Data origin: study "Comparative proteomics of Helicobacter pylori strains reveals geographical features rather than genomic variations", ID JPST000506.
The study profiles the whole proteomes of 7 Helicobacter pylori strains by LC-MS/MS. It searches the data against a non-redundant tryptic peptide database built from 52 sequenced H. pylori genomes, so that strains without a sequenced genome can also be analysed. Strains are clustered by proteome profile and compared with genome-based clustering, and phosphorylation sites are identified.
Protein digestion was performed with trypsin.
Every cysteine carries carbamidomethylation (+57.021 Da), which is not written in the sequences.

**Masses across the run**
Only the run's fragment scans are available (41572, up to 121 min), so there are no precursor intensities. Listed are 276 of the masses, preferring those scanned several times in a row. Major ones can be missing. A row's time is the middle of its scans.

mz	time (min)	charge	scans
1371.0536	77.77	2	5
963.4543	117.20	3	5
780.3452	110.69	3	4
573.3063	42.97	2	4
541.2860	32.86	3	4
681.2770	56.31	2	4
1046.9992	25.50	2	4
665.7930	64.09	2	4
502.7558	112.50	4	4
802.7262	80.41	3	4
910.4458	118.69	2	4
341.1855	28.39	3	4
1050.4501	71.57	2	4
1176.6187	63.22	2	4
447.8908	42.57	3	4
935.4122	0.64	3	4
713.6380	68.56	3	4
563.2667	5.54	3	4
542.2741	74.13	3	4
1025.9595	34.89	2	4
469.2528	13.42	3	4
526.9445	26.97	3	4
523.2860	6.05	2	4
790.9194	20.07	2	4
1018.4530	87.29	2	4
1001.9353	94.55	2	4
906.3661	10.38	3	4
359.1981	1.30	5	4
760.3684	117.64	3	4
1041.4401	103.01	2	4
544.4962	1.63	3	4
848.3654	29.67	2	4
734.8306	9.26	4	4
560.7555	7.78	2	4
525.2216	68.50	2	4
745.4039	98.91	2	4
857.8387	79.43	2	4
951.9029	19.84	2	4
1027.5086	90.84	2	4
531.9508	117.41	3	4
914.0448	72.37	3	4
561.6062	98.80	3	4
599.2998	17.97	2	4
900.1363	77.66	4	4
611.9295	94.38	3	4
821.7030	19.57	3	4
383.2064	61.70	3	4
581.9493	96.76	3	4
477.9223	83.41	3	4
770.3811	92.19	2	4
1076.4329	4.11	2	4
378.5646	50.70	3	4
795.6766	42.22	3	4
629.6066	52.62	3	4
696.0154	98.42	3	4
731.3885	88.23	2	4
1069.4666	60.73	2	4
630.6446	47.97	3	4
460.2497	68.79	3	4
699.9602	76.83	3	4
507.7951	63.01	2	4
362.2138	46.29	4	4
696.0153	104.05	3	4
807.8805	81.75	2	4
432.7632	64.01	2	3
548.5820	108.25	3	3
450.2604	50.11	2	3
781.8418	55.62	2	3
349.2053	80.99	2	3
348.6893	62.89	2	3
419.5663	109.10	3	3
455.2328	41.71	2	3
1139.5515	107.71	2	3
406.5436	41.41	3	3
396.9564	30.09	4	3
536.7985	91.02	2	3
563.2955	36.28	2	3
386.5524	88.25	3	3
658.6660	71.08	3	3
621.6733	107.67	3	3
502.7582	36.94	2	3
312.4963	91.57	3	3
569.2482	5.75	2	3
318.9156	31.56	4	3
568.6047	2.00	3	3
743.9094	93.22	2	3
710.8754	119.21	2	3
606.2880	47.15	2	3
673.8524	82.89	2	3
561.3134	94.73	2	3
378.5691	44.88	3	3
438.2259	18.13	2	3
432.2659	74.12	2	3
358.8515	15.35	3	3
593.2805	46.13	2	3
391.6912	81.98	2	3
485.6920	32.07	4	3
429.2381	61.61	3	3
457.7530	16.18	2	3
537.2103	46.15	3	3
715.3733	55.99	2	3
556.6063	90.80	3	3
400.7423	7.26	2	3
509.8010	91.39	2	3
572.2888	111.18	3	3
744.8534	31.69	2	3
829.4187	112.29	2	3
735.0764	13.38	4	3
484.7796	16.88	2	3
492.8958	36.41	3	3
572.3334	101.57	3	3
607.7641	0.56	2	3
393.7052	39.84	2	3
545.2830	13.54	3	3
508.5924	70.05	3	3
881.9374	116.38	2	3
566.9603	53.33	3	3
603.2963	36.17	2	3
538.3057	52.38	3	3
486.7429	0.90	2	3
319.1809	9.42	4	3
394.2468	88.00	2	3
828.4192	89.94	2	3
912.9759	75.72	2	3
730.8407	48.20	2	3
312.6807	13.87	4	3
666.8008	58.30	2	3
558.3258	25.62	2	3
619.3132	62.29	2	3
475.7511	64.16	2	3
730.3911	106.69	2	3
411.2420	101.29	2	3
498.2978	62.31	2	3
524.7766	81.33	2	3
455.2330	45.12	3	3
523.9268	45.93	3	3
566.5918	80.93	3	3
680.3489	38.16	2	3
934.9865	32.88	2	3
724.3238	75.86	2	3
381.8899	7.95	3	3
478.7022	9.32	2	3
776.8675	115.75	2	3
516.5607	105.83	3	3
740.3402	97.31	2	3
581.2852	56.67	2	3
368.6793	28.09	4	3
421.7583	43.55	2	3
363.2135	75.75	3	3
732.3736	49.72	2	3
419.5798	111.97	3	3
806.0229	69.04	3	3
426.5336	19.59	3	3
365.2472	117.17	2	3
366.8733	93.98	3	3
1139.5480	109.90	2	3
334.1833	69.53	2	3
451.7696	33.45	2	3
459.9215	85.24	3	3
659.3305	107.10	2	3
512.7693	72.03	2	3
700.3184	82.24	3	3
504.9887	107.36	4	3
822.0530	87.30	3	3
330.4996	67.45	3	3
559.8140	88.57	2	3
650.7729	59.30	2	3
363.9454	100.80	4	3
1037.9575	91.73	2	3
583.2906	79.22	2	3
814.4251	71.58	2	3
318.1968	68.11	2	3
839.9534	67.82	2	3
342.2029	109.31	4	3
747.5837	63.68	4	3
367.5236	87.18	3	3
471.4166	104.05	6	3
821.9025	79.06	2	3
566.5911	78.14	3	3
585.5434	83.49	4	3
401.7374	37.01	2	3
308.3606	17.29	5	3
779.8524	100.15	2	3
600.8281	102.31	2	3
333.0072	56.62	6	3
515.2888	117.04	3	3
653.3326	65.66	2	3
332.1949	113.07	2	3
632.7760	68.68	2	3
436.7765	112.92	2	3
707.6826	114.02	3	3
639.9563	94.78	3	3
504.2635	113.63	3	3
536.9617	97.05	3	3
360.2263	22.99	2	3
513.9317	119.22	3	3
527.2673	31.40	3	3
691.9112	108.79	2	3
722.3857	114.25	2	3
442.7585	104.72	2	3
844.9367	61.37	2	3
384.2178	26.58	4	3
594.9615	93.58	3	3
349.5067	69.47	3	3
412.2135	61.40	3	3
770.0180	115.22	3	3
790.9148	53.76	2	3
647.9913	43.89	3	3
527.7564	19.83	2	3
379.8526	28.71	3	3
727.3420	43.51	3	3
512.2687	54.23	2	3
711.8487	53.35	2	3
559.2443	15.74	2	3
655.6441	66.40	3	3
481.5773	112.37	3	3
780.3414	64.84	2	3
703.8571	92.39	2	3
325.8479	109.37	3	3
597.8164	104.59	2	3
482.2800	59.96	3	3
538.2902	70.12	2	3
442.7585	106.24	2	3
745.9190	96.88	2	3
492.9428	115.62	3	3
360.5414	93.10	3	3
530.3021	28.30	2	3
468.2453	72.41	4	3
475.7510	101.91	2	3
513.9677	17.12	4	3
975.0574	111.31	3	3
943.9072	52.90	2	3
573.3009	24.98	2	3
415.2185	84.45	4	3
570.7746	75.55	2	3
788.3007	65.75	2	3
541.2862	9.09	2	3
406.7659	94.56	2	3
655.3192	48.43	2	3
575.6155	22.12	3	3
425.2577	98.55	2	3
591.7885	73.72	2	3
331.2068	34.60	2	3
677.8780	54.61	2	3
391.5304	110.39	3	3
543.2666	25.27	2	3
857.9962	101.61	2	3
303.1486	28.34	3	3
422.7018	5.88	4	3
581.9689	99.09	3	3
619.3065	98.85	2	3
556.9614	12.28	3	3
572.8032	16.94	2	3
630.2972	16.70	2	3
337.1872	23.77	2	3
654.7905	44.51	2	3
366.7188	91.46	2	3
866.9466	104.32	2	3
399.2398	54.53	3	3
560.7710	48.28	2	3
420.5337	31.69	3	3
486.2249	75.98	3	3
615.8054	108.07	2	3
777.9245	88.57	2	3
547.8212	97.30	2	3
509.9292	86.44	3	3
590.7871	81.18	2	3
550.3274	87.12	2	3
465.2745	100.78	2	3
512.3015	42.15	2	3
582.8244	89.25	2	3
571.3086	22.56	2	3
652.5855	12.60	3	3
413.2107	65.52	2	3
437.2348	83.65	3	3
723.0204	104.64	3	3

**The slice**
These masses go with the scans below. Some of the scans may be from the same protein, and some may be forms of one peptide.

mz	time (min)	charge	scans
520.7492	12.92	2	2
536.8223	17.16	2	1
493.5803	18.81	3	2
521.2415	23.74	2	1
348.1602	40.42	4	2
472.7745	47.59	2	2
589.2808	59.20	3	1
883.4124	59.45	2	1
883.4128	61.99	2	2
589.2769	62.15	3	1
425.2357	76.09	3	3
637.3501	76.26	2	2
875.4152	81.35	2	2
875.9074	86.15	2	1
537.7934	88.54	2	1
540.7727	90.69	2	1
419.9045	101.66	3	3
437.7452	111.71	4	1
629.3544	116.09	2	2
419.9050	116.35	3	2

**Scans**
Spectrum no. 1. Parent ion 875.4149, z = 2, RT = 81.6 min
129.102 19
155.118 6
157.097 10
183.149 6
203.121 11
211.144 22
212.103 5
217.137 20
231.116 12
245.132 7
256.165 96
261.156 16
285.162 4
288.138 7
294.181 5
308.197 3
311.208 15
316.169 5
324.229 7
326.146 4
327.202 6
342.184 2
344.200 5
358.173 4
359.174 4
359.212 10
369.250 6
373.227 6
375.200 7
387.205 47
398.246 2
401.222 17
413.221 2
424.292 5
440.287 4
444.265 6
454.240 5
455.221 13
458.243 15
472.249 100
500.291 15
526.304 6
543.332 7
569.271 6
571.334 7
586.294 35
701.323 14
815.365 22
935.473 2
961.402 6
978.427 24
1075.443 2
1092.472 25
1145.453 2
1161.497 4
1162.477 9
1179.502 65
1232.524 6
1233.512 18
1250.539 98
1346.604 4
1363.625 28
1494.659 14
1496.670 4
Matches:
- GVVMIASNYNDNPNNK (firm)
Ions assigned: 261.16: y2, 375.20: y3, 472.25: y4, 586.29: y5, 701.32: y6, 815.37: y7, 978.43: y8, 1092.47: y9, 1179.50: y10, 1250.54: y11, 1363.63: y12, 1494.66: y13, 157.10: b2, 256.17: b3, 387.21: b4, 500.29: b5, 935.47: b9, 358.17: y3-NH3, 454.24: y4-H2O, 455.22: y4-NH3, 569.27: y5-NH3, 961.40: y8-NH3, 1075.44: y9-NH3, 1161.50: y10-H2O, 1162.48: y10-NH3, 1232.52: y11-H2O, 1233.51: y11-NH3, 1346.60: y12-NH3, 129.10: a2, 359.21: a4, 203.12: internal VM-CO, 212.10: internal NP, 217.14: internal MI-CO, 231.12: internal VM, 245.13: internal MI, 316.17: internal MIA, 326.15: internal NPN, 344.20: internal VMI

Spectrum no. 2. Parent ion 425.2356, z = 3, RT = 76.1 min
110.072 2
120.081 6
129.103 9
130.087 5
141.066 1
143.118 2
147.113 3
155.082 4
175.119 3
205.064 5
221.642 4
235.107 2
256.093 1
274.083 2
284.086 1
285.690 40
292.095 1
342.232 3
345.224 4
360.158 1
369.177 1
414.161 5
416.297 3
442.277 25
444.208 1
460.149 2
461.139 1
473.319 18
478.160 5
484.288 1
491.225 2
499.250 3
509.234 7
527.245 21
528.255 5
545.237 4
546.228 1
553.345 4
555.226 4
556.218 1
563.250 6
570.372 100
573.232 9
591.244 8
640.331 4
Matches:
- M(+15.99)GSEGLIPGLRK (firm)
Ions assigned: 147.11: y1, 416.30: y3, 473.32: y4, 570.37: y5, 285.69: y5++, 342.23: y6++, 205.06: b2, 292.10: b3, 478.16: b5, 591.24: b6, 129.10: y1-H2O, 130.09: y1-NH3, 553.35: y5-NH3, 141.07: b2-CH4SO, 274.08: b3-H2O, 414.16: b5-CH4SO, 460.15: b5-H2O, 527.25: b6-CH4SO, 573.23: b6-H2O, 640.33: b7-CH4SO, 563.25: a6, 155.08: internal PG

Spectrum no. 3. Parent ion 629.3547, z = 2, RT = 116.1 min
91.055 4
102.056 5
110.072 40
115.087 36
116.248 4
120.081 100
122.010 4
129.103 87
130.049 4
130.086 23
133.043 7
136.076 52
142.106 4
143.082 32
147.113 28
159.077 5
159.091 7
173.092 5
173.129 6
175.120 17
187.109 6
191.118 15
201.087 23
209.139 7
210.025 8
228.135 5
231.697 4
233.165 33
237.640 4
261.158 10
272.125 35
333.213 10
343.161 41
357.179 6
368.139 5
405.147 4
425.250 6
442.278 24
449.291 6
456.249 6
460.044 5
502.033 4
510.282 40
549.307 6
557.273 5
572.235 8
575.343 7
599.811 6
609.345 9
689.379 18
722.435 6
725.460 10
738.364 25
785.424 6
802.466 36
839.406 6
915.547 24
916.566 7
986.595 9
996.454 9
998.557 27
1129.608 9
Matches:
- KMGSEGLIPGLR (good)
Ions assigned: 175.12: y1, 442.28: y4, 725.46: y7, 998.56: y10, 1129.61: y11, 425.25: y4-NH3, 102.06: imm E

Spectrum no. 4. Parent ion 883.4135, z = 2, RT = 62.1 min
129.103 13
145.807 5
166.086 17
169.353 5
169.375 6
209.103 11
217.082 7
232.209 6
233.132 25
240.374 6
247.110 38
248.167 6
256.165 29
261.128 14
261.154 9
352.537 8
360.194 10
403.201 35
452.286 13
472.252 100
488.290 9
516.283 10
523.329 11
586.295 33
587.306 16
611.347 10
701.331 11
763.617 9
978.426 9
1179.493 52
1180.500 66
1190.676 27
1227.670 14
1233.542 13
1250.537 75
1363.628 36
Against scan 1, the neutral mass is about 16.00 Da heavier. Shared peaks include that scan's y2, y4, y5, y6, y8, y10, y11 and y12. Moved by the same mass: that scan's b4 to 403.20, b5 to 516.28.
Matches:
- GVVM(+15.99)IASNYNDNPNNK (firm)
Ions assigned: 261.15: y2, 472.25: y4, 586.30: y5, 701.33: y6, 978.43: y8, 1179.49: y10, 1250.54: y11, 1363.63: y12, 256.17: b3, 403.20: b4, 516.28: b5, 452.29: b5-CH4SO, 129.10: a2, 488.29: a5, 233.13: internal M(+15.99)I-CO, 247.11: internal VM(+15.99), 261.13: internal M(+15.99)I, 360.19: internal VM(+15.99)I, 1180.50: y10 isotope

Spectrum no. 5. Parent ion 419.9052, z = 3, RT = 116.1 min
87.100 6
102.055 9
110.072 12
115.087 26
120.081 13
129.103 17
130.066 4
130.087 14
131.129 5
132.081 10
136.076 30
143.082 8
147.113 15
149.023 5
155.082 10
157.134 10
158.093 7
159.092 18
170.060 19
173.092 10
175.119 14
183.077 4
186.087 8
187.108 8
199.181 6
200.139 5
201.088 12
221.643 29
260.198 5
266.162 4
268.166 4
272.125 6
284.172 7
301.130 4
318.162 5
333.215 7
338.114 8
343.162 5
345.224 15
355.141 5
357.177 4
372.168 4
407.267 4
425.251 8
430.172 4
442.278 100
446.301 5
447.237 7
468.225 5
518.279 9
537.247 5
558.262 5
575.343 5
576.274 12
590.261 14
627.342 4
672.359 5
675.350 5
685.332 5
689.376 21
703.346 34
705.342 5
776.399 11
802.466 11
Matches:
- KMGSEGLIPGLR (good)
Ions assigned: 175.12: y1, 345.22: y3, 442.28: y4, 221.64: y4++, 590.26: b6, 703.35: b7, 158.09: y1-NH3, 425.25: y4-NH3, 685.33: b7-H2O, 675.35: a7, 268.17: internal IPG, 102.06: imm E
Looks chimeric with: WANLSLEYHK (3+), giving 147.11: y1, 284.17: y2, 372.17: b3, 447.24: y3, 576.27: y4, 776.40: y6

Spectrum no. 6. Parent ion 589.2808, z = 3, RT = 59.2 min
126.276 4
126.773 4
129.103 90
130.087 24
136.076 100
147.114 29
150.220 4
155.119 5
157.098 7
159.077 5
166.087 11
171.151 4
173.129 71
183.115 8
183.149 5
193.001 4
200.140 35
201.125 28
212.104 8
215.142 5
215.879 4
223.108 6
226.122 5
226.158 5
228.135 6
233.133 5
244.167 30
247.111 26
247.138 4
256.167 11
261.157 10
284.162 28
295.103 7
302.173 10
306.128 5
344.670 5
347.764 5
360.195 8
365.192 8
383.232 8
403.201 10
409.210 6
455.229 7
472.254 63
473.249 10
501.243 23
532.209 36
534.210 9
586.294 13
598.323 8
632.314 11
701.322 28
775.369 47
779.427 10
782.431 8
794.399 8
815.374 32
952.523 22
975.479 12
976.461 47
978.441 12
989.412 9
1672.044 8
The same neutral mass as scan 4, at another charge, but 3 min earlier. Shared peaks include that scan's b3, b4, y2, y4, y5, y6 and y8.
Matches:
- GVVM(+15.99)IASNYNDNPNNK (good)
Ions assigned: 147.11: y1, 261.16: y2, 472.25: y4, 586.29: y5, 701.32: y6, 815.37: y7, 978.44: y8, 157.10: b2, 256.17: b3, 403.20: b4, 130.09: y1-NH3, 455.23: y4-NH3, 129.10: a2, 159.08: internal AS, 212.10: internal NP, 247.11: internal VM(+15.99), 360.20: internal VM(+15.99)I, 136.08: imm Y

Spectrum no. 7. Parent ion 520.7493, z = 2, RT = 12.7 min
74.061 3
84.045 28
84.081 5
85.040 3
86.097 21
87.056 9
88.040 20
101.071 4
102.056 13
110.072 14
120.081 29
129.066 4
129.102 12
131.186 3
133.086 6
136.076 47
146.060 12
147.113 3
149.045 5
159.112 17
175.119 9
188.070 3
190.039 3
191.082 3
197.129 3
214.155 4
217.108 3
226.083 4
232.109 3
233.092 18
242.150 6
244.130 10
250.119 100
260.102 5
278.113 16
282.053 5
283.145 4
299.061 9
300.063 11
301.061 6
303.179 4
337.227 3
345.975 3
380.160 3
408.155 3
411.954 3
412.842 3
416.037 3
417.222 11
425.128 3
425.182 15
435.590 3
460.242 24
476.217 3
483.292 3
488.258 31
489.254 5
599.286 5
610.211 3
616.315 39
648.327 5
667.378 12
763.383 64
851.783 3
Matches:
- NYFQANGAR (firm)
Ions assigned: 175.12: y1, 303.18: y3, 417.22: y4, 488.26: y5, 616.32: y6, 763.38: y7, 278.11: b2, 425.18: b3, 599.29: y6-NH3, 260.10: b2-H2O, 408.16: b3-NH3, 87.06: a1, 250.12: a2, 129.07: internal GA, 84.05: imm Q-NH3, 101.07: imm Q, 120.08: imm F, 136.08: imm Y

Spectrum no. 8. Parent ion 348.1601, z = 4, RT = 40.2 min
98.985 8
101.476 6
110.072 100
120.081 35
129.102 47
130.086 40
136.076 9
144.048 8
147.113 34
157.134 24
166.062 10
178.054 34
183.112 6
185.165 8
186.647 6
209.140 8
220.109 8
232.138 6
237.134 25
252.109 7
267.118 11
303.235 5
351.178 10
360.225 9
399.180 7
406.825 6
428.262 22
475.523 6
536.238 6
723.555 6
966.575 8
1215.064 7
Matches: not identified

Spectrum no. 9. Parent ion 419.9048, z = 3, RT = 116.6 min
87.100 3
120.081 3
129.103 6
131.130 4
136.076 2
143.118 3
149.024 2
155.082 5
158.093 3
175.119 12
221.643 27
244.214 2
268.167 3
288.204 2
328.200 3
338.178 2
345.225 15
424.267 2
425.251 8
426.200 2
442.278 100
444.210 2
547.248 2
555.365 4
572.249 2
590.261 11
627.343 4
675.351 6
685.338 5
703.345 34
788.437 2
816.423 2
Same precursor as scan 5. Shared peaks include scan 5's b6, b7, y1, y3, y4 and y4++.
Matches:
- KMGSEGLIPGLR (firm)
Ions assigned: 175.12: y1, 288.20: y2, 345.23: y3, 442.28: y4, 221.64: y4++, 555.37: y5, 590.26: b6, 703.35: b7, 816.42: b8, 158.09: y1-NH3, 328.20: y3-NH3, 424.27: y4-H2O, 425.25: y4-NH3, 572.25: b6-H2O, 685.34: b7-H2O, 675.35: a7, 788.44: a8, 155.08: internal PG, 268.17: internal IPG

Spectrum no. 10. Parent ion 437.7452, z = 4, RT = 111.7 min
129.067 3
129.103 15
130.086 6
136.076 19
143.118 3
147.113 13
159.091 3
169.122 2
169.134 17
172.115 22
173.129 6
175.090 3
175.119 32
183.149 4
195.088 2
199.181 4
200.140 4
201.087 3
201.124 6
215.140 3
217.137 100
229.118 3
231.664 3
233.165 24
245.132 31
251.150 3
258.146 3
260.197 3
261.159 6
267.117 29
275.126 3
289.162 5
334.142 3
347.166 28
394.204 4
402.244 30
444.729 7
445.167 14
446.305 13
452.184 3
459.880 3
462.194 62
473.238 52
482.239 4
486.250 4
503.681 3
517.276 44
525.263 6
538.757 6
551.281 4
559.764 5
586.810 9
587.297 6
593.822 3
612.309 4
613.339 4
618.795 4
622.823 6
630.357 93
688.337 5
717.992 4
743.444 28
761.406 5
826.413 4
Matches: none found

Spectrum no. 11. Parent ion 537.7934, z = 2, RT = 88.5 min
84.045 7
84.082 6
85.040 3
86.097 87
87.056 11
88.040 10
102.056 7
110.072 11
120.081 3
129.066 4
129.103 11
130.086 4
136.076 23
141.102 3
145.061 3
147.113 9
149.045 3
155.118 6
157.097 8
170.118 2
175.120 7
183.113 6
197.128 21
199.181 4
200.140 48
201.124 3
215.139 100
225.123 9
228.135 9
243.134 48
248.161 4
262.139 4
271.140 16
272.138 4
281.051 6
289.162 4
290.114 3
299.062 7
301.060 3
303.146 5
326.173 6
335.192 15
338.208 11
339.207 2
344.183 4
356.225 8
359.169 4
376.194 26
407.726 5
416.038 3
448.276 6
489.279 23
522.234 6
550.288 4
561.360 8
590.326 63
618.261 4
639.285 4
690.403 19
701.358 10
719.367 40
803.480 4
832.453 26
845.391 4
Matches:
- EILETLSNR (firm)
Ions assigned: 175.12: y1, 289.16: y2, 376.19: y3, 489.28: y4, 590.33: y5, 719.37: y6, 832.45: y7, 243.13: b2, 272.14: y2-NH3, 359.17: y3-NH3, 701.36: y6-H2O, 407.73: y7-H2O++, 225.12: b2-H2O, 338.21: b3-H2O, 102.06: a1, 215.14: a2, 183.11: internal LS-H2O, 201.12: internal LS, 326.17: internal LET-H2O, 344.18: internal LET, 84.05: imm E-H2O, 86.10: imm L/I, 87.06: imm N
Looks chimeric with: VGNIELISTK (2+), giving 147.11: y1, 157.10: b2, 248.16: y2, 271.14: b3, 335.19: y3, 448.28: y4, 561.36: y5, 690.40: y6

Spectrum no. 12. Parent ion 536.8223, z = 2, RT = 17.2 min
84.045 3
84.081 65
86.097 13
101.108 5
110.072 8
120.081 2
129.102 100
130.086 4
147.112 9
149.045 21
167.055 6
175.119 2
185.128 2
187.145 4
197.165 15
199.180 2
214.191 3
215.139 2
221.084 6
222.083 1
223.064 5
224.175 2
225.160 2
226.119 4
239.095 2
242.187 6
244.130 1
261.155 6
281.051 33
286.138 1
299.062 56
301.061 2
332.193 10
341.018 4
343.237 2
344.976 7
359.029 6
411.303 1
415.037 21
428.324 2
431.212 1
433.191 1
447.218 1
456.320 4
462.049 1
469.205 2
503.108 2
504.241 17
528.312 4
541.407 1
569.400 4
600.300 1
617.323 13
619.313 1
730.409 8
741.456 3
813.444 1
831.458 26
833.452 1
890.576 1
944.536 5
Matches:
- KITLIGDANK (firm)
Ions assigned: 147.11: y1, 261.16: y2, 332.19: y3, 447.22: y4, 504.24: y5, 617.32: y6, 730.41: y7, 831.46: y8, 944.54: y9, 242.19: b2, 343.24: b3, 456.32: b4, 569.40: b5, 741.46: b7, 129.10: y1-H2O, 130.09: y1-NH3, 244.13: y2-NH3, 600.30: y6-NH3, 813.44: y8-H2O, 224.18: b2-H2O, 225.16: b2-NH3, 101.11: a1, 214.19: a2, 428.32: a4, 541.41: a5, 528.31: precursor-NH3++, 286.14: internal IGD, 84.08: imm K-NH3, 86.10: imm L/I

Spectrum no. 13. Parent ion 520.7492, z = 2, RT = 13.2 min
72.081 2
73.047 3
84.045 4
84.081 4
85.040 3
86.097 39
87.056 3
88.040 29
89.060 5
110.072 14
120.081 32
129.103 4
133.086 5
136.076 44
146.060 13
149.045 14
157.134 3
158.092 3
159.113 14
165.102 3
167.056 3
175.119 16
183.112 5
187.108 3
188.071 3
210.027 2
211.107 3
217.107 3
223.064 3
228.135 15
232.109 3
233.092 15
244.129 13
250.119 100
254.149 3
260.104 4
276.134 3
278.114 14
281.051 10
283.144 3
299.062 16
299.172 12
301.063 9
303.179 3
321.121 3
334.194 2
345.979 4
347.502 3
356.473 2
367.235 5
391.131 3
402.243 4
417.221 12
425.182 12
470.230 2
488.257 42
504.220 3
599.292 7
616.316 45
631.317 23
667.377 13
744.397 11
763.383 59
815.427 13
Same precursor as scan 7. The peaks in common include that scan's b2, b3, y1, y3, y4, y5, y6 and y7.
Matches:
- NYFQANGAR (firm)
Ions assigned: 175.12: y1, 303.18: y3, 417.22: y4, 488.26: y5, 616.32: y6, 763.38: y7, 278.11: b2, 425.18: b3, 158.09: y1-NH3, 599.29: y6-NH3, 260.10: b2-H2O, 87.06: a1, 250.12: a2, 276.13: internal FQ, 84.05: imm Q-NH3, 120.08: imm F, 136.08: imm Y

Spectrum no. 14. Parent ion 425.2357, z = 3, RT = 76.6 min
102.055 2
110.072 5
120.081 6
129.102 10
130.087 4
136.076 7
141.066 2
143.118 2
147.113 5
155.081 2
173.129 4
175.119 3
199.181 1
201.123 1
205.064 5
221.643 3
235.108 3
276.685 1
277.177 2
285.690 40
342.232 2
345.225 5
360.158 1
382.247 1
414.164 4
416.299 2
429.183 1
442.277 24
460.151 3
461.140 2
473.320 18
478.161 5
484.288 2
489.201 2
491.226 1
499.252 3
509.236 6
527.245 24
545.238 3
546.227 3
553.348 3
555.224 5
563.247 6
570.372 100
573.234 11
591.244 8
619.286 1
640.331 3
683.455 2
Same precursor as scan 2. Shared peaks include that scan's b5, b6, y1, y3, y4, y5, y5++ and y6++.
Matches:
- M(+15.99)GSEGLIPGLRK (firm)
Ions assigned: 147.11: y1, 416.30: y3, 473.32: y4, 570.37: y5, 285.69: y5++, 683.46: y6, 342.23: y6++, 205.06: b2, 478.16: b5, 591.24: b6, 129.10: y1-H2O, 130.09: y1-NH3, 553.35: y5-NH3, 277.18: y5-NH3++, 141.07: b2-CH4SO, 414.16: b5-CH4SO, 460.15: b5-H2O, 527.25: b6-CH4SO, 573.23: b6-H2O, 640.33: b7-CH4SO, 563.25: a6, 155.08: internal PG, 102.06: imm E

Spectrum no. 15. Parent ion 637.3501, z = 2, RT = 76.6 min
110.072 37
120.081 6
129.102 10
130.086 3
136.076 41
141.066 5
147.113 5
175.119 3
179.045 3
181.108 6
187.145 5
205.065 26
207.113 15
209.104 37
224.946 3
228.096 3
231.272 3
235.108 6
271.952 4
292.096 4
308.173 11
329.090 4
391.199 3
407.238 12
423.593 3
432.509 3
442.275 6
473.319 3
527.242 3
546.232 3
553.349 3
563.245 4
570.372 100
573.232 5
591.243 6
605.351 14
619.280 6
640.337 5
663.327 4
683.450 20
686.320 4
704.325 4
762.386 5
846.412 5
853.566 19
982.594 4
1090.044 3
Same neutral mass as scan 14, in a different charge state and at about the same time. Shared peaks include that scan's b2, b6, y1, y4, y5 and y6.
Matches:
- M(+15.99)GSEGLIPGLRK (firm)
Ions assigned: 147.11: y1, 473.32: y4, 570.37: y5, 683.45: y6, 853.57: y8, 982.59: y9, 205.07: b2, 292.10: b3, 591.24: b6, 704.33: b7, 129.10: y1-H2O, 130.09: y1-NH3, 553.35: y5-NH3, 141.07: b2-CH4SO, 228.10: b3-CH4SO, 527.24: b6-CH4SO, 573.23: b6-H2O, 686.32: b7-H2O, 563.25: a6, 605.35: precursor-CH4SO++

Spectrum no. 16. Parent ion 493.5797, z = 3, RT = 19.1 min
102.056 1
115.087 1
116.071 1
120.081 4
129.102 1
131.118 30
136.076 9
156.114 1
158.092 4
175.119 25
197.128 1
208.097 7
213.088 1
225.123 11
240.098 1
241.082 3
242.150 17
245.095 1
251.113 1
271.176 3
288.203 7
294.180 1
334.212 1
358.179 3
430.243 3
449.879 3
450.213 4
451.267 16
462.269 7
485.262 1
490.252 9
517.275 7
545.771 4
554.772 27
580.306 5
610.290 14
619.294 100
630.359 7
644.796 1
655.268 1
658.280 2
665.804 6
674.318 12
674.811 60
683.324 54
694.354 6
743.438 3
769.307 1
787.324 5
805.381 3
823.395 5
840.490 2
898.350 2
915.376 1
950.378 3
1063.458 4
Matches:
- LQEERENEYLR (firm)
Ions assigned: 175.12: y1, 288.20: y2, 451.27: y3, 580.31: y4, 694.35: y5, 823.40: y6, 490.25: y7++, 554.77: y8++, 619.29: y9++, 683.32: y10++, 242.15: b2, 450.21: b7++, 158.09: y1-NH3, 271.18: y2-NH3, 805.38: y6-H2O, 545.77: y8-H2O++, 610.29: y9-H2O++, 674.32: y10-H2O++, 674.81: y10-NH3++, 225.12: b2-NH3, 102.06: imm E, 136.08: imm Y

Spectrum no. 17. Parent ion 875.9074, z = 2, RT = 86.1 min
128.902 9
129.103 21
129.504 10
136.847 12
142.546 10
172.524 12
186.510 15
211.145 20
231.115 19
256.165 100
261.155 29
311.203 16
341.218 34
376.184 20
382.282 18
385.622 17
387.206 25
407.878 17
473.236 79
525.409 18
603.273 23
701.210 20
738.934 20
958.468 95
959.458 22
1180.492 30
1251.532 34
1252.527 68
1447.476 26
Matches:
- GVVMIASNYNDNPDNK (good)
Ions assigned: 261.16: y2, 376.18: y3, 473.24: y4, 1180.49: y10, 1251.53: y11, 256.17: b3, 387.21: b4, 129.10: a2, 231.12: internal VM

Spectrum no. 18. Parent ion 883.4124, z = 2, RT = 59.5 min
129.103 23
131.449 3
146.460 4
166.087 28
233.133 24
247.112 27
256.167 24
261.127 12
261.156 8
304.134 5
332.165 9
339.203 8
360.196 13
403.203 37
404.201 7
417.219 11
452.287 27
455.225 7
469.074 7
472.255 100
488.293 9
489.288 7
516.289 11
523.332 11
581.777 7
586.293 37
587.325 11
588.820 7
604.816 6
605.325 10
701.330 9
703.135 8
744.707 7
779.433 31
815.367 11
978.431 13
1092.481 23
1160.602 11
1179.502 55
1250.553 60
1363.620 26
Same precursor as scan 4, but 3 min earlier. Recurring here: that scan's y2, y4, y5, y6, y8, y10, y11 and y12.
Matches:
- GVVM(+15.99)IASNYNDNPNNK (firm)
Ions assigned: 261.16: y2, 472.26: y4, 586.29: y5, 701.33: y6, 815.37: y7, 978.43: y8, 1092.48: y9, 1179.50: y10, 1250.55: y11, 1363.62: y12, 256.17: b3, 403.20: b4, 516.29: b5, 587.33: b6, 455.23: y4-NH3, 339.20: b4-CH4SO, 452.29: b5-CH4SO, 129.10: a2, 488.29: a5, 233.13: internal M(+15.99)I-CO, 247.11: internal VM(+15.99), 261.13: internal M(+15.99)I, 332.17: internal M(+15.99)IA, 360.20: internal VM(+15.99)I

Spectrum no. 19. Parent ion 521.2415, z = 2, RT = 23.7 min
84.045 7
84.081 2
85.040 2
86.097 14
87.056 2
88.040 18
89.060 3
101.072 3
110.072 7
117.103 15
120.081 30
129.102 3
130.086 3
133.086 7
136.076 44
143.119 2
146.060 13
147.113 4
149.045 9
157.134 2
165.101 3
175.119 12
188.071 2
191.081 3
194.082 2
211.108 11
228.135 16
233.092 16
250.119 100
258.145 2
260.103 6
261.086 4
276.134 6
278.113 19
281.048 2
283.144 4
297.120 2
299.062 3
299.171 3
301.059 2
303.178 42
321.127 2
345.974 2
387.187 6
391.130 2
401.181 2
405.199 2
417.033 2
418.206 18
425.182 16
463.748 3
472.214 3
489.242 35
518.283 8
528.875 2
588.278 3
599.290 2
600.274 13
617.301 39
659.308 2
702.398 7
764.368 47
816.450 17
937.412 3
Compared with scan 7, this peptide measures about 0.98 Da heavier. Recurring here: scan 7's b2, b3, y1 and y3. Shifted by that mass: that scan's y4 to 418.21, y5 to 489.24, y6 to 617.30, y7 to 764.37.
Matches:
- NYFQAN(+0.98)GAR (firm)
Ions assigned: 175.12: y1, 303.18: y3, 418.21: y4, 489.24: y5, 617.30: y6, 764.37: y7, 278.11: b2, 425.18: b3, 401.18: y4-NH3, 472.21: y5-NH3, 600.27: y6-NH3, 260.10: b2-H2O, 261.09: b2-NH3, 87.06: a1, 250.12: a2, 276.13: internal FQ, 84.05: imm Q-NH3, 101.07: imm Q, 120.08: imm F, 136.08: imm Y

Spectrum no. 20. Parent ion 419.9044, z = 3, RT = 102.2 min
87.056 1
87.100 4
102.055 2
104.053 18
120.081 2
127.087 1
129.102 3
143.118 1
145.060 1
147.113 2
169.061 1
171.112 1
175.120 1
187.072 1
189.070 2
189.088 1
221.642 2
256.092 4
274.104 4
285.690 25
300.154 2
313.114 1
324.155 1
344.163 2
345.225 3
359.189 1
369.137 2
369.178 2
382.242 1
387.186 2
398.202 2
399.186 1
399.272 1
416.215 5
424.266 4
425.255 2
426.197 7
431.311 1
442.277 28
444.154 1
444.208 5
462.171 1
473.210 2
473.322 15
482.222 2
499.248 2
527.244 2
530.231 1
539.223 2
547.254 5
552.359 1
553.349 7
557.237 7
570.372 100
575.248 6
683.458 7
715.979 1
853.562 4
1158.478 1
Relative to scan 2, this peptide measures about 15.99 Da lighter. Recurring here: scan 2's y1, y4, y5 and y5++. Shifted by that mass: that scan's b2 to 189.07, b5 to 462.17, b6 to 575.25.
Matches:
- MGSEGLIPGLRK (firm)
Ions assigned: 147.11: y1, 473.32: y4, 570.37: y5, 285.69: y5++, 683.46: y6, 853.56: y8, 189.07: b2, 462.17: b5, 575.25: b6, 129.10: y1-H2O, 399.27: y3-NH3, 553.35: y5-NH3, 444.15: b5-H2O, 557.24: b6-H2O, 547.25: a6, 143.12: internal GL-CO, 145.06: internal GS, 169.06: internal EG-H2O, 171.11: internal GL, 187.07: internal EG, 256.09: internal GSE-H2O, 274.10: internal GSE, 300.15: internal EGL, 387.19: internal SEGL, 424.27: internal PGLR, 102.06: imm E, 104.05: imm M

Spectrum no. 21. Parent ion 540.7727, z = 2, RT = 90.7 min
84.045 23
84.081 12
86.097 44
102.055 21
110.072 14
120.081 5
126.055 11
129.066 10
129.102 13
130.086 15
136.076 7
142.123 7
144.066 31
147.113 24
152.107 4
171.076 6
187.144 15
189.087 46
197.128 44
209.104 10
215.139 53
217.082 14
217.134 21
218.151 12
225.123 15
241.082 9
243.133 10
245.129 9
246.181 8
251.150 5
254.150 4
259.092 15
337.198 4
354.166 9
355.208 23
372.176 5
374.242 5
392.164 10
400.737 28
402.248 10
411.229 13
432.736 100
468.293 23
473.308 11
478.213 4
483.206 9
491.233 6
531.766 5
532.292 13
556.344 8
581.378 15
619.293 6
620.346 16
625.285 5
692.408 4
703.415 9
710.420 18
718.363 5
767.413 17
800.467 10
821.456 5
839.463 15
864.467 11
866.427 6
Matches:
- DTPFM(+15.99)VQVK (firm)
Ions assigned: 147.11: y1, 246.18: y2, 374.24: y3, 473.31: y4, 620.35: y5, 767.41: y6, 864.47: y7, 432.74: y7++, 217.08: b2, 129.10: y1-H2O, 130.09: y1-NH3, 556.34: y5-CH4SO, 703.42: y6-CH4SO, 800.47: y7-CH4SO, 400.74: y7-CH4SO++, 189.09: a2, 531.77: precursor-H2O++, 392.16: internal PFM(+15.99), 491.23: internal PFM(+15.99)V, 619.29: internal PFM(+15.99)VQ, 718.36: internal PFM(+15.99)VQV, 84.05: imm Q-NH3, 84.08: imm K-NH3, 120.08: imm F
Looks chimeric with: ELEELLHAK (2+), giving 218.15: y2, 243.13: b2, 355.21: y3, 372.18: b3, 468.29: y4, 581.38: y5, 710.42: y6, 839.46: y7

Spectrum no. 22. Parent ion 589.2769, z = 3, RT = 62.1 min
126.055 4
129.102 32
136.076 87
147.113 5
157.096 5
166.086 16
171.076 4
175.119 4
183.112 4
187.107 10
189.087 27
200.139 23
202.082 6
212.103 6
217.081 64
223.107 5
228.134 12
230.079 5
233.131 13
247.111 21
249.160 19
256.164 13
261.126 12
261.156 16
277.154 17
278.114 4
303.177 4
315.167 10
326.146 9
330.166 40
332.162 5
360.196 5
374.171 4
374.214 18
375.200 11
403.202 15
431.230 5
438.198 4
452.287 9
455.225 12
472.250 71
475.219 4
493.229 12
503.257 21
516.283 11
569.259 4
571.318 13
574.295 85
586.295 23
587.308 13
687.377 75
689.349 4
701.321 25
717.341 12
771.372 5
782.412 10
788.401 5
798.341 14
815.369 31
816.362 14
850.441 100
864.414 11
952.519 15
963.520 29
Same neutral mass as scan 18, at another charge, but 3 min later. The peaks in common include that scan's b3, b4, b5, y2, y4, y5, y6 and y7.
Matches:
- GVVM(+15.99)IASNYNDNPNNK (firm)
Ions assigned: 147.11: y1, 261.16: y2, 375.20: y3, 472.25: y4, 586.30: y5, 701.32: y6, 815.37: y7, 157.10: b2, 256.16: b3, 403.20: b4, 516.28: b5, 788.40: b8, 455.23: y4-NH3, 569.26: y5-NH3, 798.34: y7-NH3, 452.29: b5-CH4SO, 771.37: b8-NH3, 129.10: a2, 326.15: internal NPN, 332.16: internal M(+15.99)IA, 360.20: internal VM(+15.99)I, 431.23: internal VM(+15.99)IA, 136.08: imm Y

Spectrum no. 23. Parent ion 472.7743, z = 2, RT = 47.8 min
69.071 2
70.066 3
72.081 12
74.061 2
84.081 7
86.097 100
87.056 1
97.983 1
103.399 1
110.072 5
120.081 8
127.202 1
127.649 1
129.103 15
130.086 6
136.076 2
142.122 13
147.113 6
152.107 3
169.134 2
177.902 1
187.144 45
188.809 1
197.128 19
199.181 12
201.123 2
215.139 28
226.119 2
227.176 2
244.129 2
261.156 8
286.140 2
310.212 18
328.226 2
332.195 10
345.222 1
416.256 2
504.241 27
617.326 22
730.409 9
Against scan 12, this peptide measures about 128.10 Da lighter. Shared peaks include scan 12's y1, y2, y3, y5, y6 and y7. Moved by the same mass: that scan's b3 to 215.14 (b2 here), b4 to 328.23 (b3 here).
Matches:
- ITLIGDANK (firm)
Ions assigned: 147.11: y1, 261.16: y2, 332.20: y3, 504.24: y5, 617.33: y6, 730.41: y7, 215.14: b2, 328.23: b3, 129.10: y1-H2O, 130.09: y1-NH3, 244.13: y2-NH3, 197.13: b2-H2O, 310.21: b3-H2O, 187.14: a2, 199.18: internal LI-CO, 227.18: internal LI, 286.14: internal IGD, 74.06: imm T, 84.08: imm K-NH3, 86.10: imm L/I, 87.06: imm N

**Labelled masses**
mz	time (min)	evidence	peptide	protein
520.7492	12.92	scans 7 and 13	NYFQANGAR	cagT
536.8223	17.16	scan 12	KITLIGDANK	cagT
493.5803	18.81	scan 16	LQEERENEYLR	cagT
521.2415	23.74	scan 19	NYFQAN(+0.98)GAR	cagT
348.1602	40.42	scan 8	unknown	-
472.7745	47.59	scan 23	ITLIGDANK	cagT
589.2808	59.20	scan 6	GVVM(+15.99)IASNYNDNPNNK	cagT
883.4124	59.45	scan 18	GVVM(+15.99)IASNYNDNPNNK	cagT
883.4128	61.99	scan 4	GVVM(+15.99)IASNYNDNPNNK	cagT
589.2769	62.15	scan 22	GVVM(+15.99)IASNYNDNPNNK	cagT
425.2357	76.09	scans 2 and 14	M(+15.99)GSEGLIPGLRK	rpsZ
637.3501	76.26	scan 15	M(+15.99)GSEGLIPGLRK	rpsZ
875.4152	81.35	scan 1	GVVMIASNYNDNPNNK	cagT
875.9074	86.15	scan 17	GVVMIASNYNDNPDNK	cagT (or a close relative)
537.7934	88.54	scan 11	EILETLSNR	cagT
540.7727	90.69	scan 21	DTPFM(+15.99)VQVK	cagT
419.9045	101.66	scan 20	MGSEGLIPGLRK	rpsZ
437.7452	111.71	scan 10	unknown	-
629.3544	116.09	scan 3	KMGSEGLIPGLR	rpsZ
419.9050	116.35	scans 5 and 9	KMGSEGLIPGLR	rpsZ

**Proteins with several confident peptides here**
- Scans 1, 4, 6, 7, 11, 12, 13, 16, 17, 18, 19, 21, 22 and 23: 8 peptides of CAG pathogenicity island protein 12 (cagT, Q9ZLU5). These scans cover residues 58-66, 92-101, 107-115, 130-145, 219-227 and 260-270 of its 280 residues. 1 of the peptides could also come from a close relative.
- Scans 2, 3, 5, 9, 14, 15 and 20: 2 peptides of Small ribosomal subunit protein uS14 (rpsZ, P56021). These scans cover residues 46-58 of its 61 residues.